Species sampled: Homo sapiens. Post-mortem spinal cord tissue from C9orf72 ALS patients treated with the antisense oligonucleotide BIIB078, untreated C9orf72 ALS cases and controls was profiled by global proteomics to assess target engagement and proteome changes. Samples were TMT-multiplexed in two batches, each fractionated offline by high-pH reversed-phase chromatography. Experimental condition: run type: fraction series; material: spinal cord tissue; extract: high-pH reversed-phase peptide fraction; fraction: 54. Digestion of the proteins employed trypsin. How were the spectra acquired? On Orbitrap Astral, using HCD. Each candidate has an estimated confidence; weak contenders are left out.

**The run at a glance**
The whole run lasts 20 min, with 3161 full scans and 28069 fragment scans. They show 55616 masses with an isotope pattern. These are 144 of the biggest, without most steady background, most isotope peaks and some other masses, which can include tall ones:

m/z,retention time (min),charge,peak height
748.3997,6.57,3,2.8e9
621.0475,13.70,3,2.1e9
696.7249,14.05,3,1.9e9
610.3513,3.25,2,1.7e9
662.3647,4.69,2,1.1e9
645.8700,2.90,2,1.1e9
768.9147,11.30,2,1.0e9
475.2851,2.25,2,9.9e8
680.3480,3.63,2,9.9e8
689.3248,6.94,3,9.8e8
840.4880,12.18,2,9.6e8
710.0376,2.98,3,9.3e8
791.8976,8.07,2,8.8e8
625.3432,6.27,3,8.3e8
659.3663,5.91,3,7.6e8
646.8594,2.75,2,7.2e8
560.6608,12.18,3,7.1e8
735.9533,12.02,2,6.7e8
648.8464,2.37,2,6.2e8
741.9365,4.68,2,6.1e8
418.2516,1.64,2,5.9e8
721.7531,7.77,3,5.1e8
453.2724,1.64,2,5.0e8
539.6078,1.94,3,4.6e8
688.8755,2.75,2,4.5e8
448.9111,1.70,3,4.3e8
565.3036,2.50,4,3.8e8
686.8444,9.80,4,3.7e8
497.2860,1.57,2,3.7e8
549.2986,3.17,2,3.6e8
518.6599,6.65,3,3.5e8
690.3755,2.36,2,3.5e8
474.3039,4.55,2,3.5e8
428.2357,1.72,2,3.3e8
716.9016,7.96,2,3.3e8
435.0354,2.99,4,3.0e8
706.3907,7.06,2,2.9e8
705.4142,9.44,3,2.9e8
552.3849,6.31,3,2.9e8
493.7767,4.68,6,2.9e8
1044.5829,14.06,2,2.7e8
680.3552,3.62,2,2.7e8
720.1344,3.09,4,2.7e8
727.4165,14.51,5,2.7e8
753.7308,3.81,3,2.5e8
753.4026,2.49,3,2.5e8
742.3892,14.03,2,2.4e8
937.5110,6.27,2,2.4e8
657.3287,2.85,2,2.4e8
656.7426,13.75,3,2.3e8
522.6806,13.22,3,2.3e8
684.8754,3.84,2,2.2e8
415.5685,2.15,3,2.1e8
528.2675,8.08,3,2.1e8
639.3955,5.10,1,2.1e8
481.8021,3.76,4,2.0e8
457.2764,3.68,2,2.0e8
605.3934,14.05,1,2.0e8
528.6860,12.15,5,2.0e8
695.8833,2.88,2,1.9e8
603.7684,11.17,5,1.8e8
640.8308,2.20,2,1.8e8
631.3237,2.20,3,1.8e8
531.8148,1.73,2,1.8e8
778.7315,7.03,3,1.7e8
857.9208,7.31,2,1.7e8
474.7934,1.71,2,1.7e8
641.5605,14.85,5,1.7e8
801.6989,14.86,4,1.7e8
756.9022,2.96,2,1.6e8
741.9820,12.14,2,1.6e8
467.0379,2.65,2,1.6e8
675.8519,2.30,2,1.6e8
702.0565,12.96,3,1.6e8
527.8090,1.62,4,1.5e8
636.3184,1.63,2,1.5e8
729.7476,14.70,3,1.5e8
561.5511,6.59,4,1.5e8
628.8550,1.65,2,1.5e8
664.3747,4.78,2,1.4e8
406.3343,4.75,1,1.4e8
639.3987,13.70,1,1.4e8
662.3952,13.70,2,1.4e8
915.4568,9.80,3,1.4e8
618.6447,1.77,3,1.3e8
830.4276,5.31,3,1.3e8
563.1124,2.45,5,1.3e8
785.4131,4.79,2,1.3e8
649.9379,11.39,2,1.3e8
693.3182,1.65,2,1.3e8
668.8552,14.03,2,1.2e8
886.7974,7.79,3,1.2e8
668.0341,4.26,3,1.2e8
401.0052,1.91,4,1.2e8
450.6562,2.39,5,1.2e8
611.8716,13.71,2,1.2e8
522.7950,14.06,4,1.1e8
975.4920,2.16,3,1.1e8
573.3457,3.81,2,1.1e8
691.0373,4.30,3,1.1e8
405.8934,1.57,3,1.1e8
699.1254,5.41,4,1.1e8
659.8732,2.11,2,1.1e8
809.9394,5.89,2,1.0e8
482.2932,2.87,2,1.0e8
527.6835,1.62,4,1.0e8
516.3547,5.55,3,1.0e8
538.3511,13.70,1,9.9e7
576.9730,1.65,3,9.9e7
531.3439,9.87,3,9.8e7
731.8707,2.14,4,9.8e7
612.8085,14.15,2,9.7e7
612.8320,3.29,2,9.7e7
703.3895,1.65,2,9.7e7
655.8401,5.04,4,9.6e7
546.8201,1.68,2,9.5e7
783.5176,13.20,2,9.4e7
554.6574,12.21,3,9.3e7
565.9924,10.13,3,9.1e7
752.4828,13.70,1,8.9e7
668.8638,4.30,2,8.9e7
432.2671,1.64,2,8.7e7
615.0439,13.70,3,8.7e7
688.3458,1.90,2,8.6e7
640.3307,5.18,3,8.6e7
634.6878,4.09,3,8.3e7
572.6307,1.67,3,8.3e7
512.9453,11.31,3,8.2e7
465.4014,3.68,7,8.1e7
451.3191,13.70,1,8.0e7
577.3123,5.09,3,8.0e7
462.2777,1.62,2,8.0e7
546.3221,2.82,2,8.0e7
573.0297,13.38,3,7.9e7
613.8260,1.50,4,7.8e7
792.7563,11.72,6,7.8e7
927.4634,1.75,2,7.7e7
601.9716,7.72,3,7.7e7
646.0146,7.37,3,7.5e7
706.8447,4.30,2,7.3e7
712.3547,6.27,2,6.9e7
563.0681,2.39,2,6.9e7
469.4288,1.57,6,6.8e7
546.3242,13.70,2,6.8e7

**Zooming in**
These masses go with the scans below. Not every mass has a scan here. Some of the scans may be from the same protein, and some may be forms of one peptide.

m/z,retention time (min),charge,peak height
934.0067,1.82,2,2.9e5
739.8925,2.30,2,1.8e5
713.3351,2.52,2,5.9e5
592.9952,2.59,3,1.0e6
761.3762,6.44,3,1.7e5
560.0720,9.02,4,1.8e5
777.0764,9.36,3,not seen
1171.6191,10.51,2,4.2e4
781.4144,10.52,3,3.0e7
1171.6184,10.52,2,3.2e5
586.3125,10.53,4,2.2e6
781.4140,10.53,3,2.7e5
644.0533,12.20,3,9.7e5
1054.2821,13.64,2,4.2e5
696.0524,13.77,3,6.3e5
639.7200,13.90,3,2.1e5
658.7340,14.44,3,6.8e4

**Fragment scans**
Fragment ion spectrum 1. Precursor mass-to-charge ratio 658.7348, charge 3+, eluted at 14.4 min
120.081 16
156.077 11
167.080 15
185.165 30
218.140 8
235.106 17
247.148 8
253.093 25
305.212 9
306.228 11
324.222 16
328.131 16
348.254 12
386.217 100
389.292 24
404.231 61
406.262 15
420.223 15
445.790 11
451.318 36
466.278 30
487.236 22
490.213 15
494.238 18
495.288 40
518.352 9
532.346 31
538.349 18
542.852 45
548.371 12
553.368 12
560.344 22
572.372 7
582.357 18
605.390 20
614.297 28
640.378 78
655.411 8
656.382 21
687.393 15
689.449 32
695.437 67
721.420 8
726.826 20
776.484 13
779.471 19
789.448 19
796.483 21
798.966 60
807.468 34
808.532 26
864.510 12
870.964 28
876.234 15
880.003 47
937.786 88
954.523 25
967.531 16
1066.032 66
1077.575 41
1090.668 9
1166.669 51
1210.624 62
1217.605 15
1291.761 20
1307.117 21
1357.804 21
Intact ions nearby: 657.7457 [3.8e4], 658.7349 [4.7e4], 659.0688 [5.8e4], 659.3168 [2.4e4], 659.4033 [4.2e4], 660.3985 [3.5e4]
ID: (+304.21)-ITNSSFVLIPFK(+304.21)
Reliability: high, 90%
From: Transmembrane channel-like protein 7 (TMC7, Q7Z402)
Ions assigned: [(120.081, "Imm-F"), (305.212, "whole tag"), (451.318, "y1"), (605.390, "a3"), (695.437, "y3"), (789.448, "b5-H2O"), (807.468, "b5"), (808.532, "y4"), (954.523, "b6"), (1166.669, "b8")]

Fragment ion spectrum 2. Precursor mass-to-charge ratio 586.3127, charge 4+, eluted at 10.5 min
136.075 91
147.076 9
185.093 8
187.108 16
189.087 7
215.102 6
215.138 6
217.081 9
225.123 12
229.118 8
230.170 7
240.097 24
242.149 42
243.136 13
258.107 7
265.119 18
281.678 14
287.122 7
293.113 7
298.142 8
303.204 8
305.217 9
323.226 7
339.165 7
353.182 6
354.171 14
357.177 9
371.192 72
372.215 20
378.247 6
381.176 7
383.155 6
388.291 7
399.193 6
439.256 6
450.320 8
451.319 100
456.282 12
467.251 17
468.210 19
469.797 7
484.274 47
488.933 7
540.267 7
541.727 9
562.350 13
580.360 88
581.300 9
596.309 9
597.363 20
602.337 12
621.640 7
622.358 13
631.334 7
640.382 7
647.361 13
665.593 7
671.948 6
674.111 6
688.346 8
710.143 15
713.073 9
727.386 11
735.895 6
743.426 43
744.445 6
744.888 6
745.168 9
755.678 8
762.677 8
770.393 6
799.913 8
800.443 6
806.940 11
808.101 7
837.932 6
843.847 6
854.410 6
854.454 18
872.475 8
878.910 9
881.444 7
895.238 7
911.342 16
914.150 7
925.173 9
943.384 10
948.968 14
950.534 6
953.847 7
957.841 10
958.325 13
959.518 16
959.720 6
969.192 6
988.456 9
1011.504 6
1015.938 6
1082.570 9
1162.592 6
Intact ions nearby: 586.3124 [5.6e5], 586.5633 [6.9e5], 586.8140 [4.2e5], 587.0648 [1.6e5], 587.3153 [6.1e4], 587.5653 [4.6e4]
ID: IQEIIEQLDVTTSEYEK(+304.21)
Reliability: very high, 99%
From: 60 kDa heat shock protein, mitochondrial (HSPD1, P10809)
Ions assigned: [(136.075, "Imm-Y"), (187.108, "int. DV-CO"), (189.087, "int. TS"), (215.102, "int. DV"), (217.081, "int. SE"), (225.123, "b2-NH3"), (229.118, "int. LD"), (240.097, "int. QE-H2O"), (242.149, "b2"), (258.107, "int. QE"), (265.119, "int. EY-CO"), (281.678, "y2-H2O 2+"), (293.113, "int. EY"), (353.182, "b3-H2O"), (357.177, "int. QLD"), (371.192, "b3"), (372.215, "y3 2+"), (451.319, "y1"), (456.282, "a4"), (467.251, "b4-NH3"), (484.274, "b4"), (562.350, "y2-H2O"), (580.360, "y2"), (581.300, "y7 2+"), (597.363, "b5"), (688.346, "y9 2+"), (743.426, "y3"), (744.888, "y10 2+"), (799.913, "y11-H2O 2+"), (854.454, "b7"), (1082.570, "b9")]

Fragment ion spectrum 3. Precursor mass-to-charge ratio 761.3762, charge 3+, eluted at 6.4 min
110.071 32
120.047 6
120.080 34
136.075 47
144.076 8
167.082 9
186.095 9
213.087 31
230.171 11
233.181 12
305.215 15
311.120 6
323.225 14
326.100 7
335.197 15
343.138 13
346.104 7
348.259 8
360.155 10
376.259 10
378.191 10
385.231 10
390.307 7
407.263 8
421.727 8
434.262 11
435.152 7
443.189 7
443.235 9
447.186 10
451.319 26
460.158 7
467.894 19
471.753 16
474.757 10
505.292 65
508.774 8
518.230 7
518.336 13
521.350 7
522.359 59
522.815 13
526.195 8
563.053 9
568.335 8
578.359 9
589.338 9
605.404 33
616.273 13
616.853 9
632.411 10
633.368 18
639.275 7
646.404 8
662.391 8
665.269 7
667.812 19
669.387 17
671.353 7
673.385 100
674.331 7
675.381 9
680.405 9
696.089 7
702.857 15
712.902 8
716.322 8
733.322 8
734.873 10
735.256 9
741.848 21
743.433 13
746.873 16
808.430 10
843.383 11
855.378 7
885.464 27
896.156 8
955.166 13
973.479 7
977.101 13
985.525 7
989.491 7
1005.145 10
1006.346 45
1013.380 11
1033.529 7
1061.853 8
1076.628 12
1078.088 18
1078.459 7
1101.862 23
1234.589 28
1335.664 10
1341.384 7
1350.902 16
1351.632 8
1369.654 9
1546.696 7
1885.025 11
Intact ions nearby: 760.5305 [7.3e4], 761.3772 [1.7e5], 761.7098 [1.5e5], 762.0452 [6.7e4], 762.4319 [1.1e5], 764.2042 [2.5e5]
ID: (+304.21)-AEPAPDFSDYSEM(+15.99)AK(+304.21)
Reliability: very high, 99%
From: Reticulon-4 (RTN4, Q9NQC3)
Ions assigned: [(120.080, "Imm-F"), (136.075, "Imm-Y"), (305.215, "whole tag"), (335.197, "y3 2+"), (348.259, "a1"), (360.155, "int. PDF"), (376.259, "b1"), (435.152, "int. SEM(+15.99)A"), (443.235, "y5 2+"), (447.186, "int. PDFS"), (451.319, "y1"), (505.292, "b2"), (522.359, "y2"), (669.387, "y3"), (673.385, "b4"), (885.464, "b6"), (1234.589, "b9")]

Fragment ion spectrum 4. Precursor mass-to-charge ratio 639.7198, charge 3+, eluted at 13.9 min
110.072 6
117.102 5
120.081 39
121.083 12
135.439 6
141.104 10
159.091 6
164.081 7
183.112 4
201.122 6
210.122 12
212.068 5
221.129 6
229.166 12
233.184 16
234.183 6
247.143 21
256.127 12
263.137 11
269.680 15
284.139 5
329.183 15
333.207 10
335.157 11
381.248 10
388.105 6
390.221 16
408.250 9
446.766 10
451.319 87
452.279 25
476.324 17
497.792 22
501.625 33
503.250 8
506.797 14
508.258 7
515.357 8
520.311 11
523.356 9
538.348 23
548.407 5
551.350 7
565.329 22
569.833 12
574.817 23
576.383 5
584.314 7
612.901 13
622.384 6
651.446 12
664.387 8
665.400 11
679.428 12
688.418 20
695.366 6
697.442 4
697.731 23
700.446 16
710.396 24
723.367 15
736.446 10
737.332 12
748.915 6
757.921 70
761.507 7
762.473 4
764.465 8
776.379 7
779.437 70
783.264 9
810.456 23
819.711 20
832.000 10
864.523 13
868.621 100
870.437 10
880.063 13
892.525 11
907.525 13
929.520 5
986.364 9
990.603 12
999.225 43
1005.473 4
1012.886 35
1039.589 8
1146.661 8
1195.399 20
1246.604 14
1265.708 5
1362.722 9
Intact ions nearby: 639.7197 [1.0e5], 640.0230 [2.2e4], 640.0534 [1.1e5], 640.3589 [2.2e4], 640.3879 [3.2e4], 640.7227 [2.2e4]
ID: (+304.21)-FVNNLFVQLSK(+304.21)
Reliability: very high, 99%
From: Rho GTPase-activating protein 5 (ARHGAP5, Q13017)
Ions assigned: [(120.081, "Imm-F"), (269.680, "y2 2+"), (329.183, "int. QLS"), (381.248, "y4-H2O 2+"), (451.319, "y1"), (452.279, "b1"), (523.356, "a2"), (538.348, "y2"), (551.350, "b2"), (651.446, "y3"), (665.400, "b3"), (762.473, "y4-NH3"), (779.437, "b4"), (864.523, "a5"), (892.525, "b5"), (1039.589, "b6")]

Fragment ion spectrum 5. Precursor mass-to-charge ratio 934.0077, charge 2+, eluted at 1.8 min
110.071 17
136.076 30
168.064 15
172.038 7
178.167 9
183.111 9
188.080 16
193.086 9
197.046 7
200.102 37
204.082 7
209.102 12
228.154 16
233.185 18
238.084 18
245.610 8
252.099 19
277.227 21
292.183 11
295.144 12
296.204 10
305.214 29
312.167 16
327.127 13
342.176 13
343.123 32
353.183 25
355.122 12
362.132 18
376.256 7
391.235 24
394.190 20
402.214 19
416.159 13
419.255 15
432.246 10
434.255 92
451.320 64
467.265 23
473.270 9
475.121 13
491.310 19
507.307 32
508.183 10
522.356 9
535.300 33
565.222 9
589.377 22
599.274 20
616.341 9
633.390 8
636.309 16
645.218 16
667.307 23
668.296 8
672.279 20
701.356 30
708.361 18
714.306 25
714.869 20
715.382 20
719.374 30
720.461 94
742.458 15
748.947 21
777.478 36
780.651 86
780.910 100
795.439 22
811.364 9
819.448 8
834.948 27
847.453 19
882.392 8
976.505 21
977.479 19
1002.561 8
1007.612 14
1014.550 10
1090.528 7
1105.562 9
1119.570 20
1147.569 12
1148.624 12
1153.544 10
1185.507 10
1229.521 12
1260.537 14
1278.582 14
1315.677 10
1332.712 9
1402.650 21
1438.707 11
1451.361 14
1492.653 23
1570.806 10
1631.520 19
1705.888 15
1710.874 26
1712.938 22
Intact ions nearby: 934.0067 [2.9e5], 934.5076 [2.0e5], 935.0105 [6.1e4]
ID: (+304.21)-ETPSQENGPTAK(+304.21)
Reliability: very high, 99%
From: Protein phosphatase 1G (PPM1G, O15355)
Ions assigned: [(305.214, "whole tag"), (434.255, "b1"), (451.320, "y1"), (507.307, "a2"), (522.356, "y2"), (535.300, "b2"), (720.461, "y4"), (777.478, "y5"), (819.448, "a5"), (847.453, "b5"), (976.505, "b6"), (1002.561, "y7-H2O"), (1090.528, "b7"), (1147.569, "b8"), (1148.624, "y8"), (1315.677, "y10-NH3"), (1332.712, "y10")]

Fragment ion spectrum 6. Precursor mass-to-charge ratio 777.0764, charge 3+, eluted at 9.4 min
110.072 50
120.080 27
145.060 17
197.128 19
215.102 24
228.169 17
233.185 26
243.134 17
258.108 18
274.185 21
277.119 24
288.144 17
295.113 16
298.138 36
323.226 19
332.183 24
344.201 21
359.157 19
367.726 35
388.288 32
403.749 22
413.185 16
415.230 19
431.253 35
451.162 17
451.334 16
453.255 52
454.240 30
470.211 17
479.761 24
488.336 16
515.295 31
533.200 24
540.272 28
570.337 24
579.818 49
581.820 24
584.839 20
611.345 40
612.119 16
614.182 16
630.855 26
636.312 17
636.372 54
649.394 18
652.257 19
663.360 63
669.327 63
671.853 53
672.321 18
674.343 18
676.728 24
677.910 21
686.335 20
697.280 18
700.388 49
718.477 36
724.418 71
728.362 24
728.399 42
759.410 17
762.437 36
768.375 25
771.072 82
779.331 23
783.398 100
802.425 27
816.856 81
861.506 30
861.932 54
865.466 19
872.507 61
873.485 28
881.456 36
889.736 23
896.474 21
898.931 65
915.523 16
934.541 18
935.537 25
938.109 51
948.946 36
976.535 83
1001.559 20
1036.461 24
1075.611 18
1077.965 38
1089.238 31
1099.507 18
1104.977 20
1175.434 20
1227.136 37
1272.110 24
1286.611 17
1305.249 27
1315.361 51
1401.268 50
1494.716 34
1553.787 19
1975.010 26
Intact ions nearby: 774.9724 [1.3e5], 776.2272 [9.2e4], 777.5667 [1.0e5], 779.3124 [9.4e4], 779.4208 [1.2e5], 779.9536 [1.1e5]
ID: (+304.21)-EQTVVDVTEQLGDC(+57.02)K(+304.21)
Reliability: very high, 99%
From: Putative RNA polymerase II subunit B1 CTD phosphatase RPAP2 (RPAP2, Q8IXW5)
Ions assigned: [(611.345, "y2"), (663.360, "b3"), (762.437, "b4"), (771.072, "precursor-H2O 3+"), (783.398, "y4"), (861.506, "b5"), (896.474, "y5"), (976.535, "b6"), (1075.611, "b7")]

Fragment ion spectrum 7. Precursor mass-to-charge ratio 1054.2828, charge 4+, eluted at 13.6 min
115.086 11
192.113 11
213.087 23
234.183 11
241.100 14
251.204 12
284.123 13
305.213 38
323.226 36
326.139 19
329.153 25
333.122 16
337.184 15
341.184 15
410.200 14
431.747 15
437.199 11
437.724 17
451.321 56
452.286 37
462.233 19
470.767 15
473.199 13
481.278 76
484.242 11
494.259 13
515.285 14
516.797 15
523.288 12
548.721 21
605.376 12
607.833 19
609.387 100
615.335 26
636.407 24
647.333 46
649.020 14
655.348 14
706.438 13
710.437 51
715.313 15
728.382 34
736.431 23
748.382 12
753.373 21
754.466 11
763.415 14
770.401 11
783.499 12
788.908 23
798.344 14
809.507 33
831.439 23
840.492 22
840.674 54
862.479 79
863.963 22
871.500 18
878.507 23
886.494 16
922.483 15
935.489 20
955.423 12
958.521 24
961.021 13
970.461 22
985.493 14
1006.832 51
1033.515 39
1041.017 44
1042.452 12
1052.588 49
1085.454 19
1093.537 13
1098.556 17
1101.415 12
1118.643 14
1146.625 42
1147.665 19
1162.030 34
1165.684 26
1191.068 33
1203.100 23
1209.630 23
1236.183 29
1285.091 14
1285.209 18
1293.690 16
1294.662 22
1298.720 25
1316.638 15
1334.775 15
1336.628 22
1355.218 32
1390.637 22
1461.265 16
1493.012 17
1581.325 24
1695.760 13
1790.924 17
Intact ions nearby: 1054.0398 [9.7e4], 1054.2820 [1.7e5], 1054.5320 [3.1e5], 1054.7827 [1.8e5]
ID: (+304.21)-VTEEVVANM(+15.99)PEGLTPDLVQEAC(+57.02)ESELNEVTGTK(+304.21) with an M+1 precursor
Reliability: high, 90%
From: Reticulon-4 (RTN4, Q9NQC3)
Ions assigned: [(284.123, "int. PEG"), (305.213, "whole tag"), (333.122, "int. ANM(+15.99)"), (451.321, "y1"), (609.387, "y3"), (710.437, "y4"), (763.415, "b4"), (809.507, "y5"), (862.479, "b5"), (1041.017, "y16-NH3 2+"), (1052.588, "y7"), (1118.643, "a8"), (1146.625, "b8"), (1147.665, "y8-H2O"), (1165.684, "y8"), (1203.100, "y19-H2O 2+"), (1293.690, "b9"), (1790.924, "b14")]

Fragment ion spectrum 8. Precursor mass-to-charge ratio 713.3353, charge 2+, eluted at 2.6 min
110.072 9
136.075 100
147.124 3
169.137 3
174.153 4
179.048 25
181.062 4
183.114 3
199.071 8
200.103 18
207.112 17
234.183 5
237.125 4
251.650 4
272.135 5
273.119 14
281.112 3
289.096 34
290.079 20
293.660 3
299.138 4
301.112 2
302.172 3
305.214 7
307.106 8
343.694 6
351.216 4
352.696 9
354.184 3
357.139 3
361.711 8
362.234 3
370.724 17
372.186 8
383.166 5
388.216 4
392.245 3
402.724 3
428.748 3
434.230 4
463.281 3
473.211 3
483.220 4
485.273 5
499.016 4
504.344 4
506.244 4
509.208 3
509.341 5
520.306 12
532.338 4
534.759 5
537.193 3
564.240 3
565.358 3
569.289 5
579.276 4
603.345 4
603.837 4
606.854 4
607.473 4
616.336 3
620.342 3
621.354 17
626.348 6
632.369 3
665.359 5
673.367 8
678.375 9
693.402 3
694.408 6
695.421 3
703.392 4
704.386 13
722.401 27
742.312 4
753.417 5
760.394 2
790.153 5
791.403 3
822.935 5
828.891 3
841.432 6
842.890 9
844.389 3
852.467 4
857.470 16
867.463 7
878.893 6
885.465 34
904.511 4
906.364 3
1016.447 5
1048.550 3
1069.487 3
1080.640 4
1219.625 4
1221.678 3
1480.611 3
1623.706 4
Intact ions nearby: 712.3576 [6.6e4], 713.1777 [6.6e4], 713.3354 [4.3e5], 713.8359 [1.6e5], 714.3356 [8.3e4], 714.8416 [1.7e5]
ID: (+304.21)-SQTTYYAQC(+57.02)
Reliability: very high, 99%
From: Endophilin-B2 (SH3GLB2, Q9NR46)
Ions assigned: [(136.075, "Imm-Y"), (179.048, "y1"), (289.096, "y2-H2O"), (290.079, "y2-NH3"), (305.214, "whole tag"), (307.106, "y2"), (392.245, "b1"), (520.306, "b2"), (603.345, "b3-H2O"), (621.354, "b3"), (694.408, "a4"), (704.386, "b4-H2O"), (722.401, "b4"), (857.470, "a5"), (867.463, "b5-H2O"), (885.465, "b5"), (906.364, "y7")]

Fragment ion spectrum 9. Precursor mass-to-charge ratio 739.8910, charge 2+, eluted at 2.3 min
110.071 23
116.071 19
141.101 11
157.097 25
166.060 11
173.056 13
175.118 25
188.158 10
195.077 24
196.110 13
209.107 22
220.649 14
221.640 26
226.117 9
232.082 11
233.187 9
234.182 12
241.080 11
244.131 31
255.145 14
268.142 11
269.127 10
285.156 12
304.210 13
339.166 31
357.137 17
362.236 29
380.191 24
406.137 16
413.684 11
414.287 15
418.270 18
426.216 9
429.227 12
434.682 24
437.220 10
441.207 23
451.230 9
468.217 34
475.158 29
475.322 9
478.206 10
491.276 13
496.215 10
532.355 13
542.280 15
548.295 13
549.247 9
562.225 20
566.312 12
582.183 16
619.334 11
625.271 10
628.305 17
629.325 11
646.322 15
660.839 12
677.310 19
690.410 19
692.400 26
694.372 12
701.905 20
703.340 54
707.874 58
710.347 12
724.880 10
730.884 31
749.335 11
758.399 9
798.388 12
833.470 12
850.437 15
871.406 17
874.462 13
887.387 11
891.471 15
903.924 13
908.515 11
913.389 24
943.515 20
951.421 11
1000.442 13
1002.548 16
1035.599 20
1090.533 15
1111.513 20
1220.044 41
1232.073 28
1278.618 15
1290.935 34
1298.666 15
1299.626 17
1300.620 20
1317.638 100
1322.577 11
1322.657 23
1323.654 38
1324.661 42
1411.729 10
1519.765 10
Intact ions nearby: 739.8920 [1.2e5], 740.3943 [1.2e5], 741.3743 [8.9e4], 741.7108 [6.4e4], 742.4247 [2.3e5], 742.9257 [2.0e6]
ID: (+304.21)-GLVSDGTSPGER
Reliability: high, 90%
From: SH2B adapter protein 1 (SH2B1, Q9NRF2)
Ions assigned: [(175.118, "y1"), (362.236, "b1"), (441.207, "y4-NH3"), (475.322, "b2"), (628.305, "y6-H2O"), (646.322, "y6"), (703.340, "y7"), (730.884, "precursor-H2O 2+"), (833.470, "b6"), (887.387, "y9-H2O")]

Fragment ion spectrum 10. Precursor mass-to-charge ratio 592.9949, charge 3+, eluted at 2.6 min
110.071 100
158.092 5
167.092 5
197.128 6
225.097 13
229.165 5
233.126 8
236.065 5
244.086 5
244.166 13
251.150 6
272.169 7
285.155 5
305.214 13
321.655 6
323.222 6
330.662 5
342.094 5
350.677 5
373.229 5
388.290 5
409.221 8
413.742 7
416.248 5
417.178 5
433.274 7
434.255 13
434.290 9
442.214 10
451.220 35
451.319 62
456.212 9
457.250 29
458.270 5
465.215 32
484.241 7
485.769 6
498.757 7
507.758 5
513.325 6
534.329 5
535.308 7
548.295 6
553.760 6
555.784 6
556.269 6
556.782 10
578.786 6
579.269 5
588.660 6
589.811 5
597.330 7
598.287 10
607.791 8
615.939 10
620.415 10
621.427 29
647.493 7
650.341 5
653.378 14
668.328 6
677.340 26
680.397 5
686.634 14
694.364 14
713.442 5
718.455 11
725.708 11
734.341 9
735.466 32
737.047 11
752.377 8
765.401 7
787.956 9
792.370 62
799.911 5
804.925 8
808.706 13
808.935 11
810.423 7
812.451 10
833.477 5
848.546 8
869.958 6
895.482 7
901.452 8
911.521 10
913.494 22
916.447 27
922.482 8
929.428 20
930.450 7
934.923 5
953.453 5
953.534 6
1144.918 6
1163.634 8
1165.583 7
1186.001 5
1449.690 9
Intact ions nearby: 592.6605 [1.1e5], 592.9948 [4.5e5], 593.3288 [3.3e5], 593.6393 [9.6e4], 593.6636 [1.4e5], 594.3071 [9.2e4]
ID: (+304.21)-ENEDHLNGLK(+304.21)
Reliability: very high, 99%
From: Laminin subunit alpha-2 (LAMA2, P24043)
Ions assigned: [(110.071, "Imm-H"), (285.155, "int. LNG"), (305.214, "whole tag"), (434.255, "b1"), (434.290, "y1-NH3"), (451.319, "y1"), (456.212, "b5-H2O 2+"), (465.215, "b5 2+"), (548.295, "b2"), (578.786, "b7 2+"), (598.287, "b8-H2O 2+"), (621.427, "y3"), (677.340, "b3"), (735.466, "y4"), (792.370, "b4"), (848.546, "y5"), (929.428, "b5")]

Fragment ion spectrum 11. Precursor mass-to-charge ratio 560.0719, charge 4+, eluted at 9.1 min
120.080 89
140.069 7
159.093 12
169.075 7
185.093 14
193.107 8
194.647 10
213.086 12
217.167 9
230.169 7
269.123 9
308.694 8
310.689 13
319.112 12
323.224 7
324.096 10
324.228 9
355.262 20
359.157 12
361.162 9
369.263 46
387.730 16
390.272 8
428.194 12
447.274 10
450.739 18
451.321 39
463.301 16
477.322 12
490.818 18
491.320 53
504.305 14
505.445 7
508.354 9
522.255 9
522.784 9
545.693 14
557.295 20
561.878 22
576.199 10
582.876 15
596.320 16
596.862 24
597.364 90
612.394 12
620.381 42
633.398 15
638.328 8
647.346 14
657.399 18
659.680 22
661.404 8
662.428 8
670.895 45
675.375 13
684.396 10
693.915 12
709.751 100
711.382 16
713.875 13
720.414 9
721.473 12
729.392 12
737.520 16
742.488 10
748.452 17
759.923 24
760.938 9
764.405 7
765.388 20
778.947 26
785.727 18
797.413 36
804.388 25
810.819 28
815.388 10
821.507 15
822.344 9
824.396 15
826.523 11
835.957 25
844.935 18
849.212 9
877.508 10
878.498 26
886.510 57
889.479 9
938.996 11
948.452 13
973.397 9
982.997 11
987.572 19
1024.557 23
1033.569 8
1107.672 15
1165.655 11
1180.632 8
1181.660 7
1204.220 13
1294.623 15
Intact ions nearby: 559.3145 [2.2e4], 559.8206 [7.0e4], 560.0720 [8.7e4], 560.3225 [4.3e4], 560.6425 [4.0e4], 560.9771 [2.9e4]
ID: not identified

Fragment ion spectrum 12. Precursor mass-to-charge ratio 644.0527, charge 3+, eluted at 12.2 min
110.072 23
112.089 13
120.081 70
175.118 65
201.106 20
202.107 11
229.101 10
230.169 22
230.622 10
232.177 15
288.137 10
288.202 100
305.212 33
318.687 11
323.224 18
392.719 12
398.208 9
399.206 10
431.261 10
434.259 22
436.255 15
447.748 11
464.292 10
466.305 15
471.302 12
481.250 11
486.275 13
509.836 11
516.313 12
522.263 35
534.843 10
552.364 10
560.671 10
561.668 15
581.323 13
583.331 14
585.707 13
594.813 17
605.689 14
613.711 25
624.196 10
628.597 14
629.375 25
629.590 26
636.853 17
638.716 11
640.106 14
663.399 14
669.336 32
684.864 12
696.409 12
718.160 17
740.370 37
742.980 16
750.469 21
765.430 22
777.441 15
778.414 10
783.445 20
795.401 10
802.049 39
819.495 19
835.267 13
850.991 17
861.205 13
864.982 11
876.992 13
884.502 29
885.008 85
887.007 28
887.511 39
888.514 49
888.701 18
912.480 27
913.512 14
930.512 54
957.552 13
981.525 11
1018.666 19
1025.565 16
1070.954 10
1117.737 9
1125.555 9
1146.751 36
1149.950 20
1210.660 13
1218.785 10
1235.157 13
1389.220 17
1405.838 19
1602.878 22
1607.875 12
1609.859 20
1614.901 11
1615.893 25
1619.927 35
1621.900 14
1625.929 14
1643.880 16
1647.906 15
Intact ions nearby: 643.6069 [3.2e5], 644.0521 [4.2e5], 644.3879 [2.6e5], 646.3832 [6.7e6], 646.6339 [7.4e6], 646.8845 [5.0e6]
ID: (+304.21)-EFMTVLANLK(+304.21)R
Reliability: high, 90%
From: Laminin subunit alpha-2 (LAMA2, P24043)
Ions assigned: [(120.081, "Imm-F"), (175.118, "y1"), (305.212, "whole tag"), (434.259, "b1"), (509.836, "y6 2+"), (581.323, "b2"), (795.401, "b4-H2O"), (912.480, "b5"), (1018.666, "y6"), (1025.565, "b6"), (1117.737, "y7"), (1210.660, "b8"), (1218.785, "y8")]

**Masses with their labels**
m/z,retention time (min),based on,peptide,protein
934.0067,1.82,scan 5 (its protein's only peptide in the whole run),(+304.21)-ETPSQENGPTAK(+304.21),PPM1G (rests on one peptide)
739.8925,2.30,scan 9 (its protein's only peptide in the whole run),(+304.21)-GLVSDGTSPGER,SH2B1 (rests on one peptide)
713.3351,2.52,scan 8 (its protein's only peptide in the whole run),(+304.21)-SQTTYYAQC(+57.02),SH3GLB2 (rests on one peptide)
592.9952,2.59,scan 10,(+304.21)-ENEDHLNGLK(+304.21),LAMA2
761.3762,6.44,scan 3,(+304.21)-AEPAPDFSDYSEM(+15.99)AK(+304.21),RTN4
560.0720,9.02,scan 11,unknown,-
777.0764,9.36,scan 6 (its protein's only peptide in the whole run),(+304.21)-EQTVVDVTEQLGDC(+57.02)K(+304.21),RPAP2 (rests on one peptide)
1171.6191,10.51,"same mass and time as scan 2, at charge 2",IQEIIEQLDVTTSEYEK(+304.21),HSPD1
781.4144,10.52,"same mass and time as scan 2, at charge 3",IQEIIEQLDVTTSEYEK(+304.21),HSPD1
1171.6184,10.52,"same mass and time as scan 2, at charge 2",IQEIIEQLDVTTSEYEK(+304.21),HSPD1
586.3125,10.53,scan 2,IQEIIEQLDVTTSEYEK(+304.21),HSPD1
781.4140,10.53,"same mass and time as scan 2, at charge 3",IQEIIEQLDVTTSEYEK(+304.21),HSPD1
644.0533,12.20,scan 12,(+304.21)-EFMTVLANLK(+304.21)R,LAMA2
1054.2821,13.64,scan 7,(+304.21)-VTEEVVANM(+15.99)PEGLTPDLVQEAC(+57.02)ESELNEVTGTK(+304.21) with an M+1 precursor,RTN4
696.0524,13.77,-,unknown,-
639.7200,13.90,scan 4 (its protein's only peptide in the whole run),(+304.21)-FVNNLFVQLSK(+304.21),ARHGAP5 (rests on one peptide)
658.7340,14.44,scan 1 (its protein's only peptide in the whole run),(+304.21)-ITNSSFVLIPFK(+304.21),TMC7 (rests on one peptide)

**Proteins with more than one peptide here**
- Scans 3 and 7: 2 peptides of Reticulon-4 (RTN4, Q9NQC3). These scans cover residues 538-570 and 709-723 of its 1192 residues.
- Scans 10 and 12: 2 peptides of Laminin subunit alpha-2 (LAMA2, P24043). These scans cover residues 673-683 and 1990-1999 of its 3122 residues.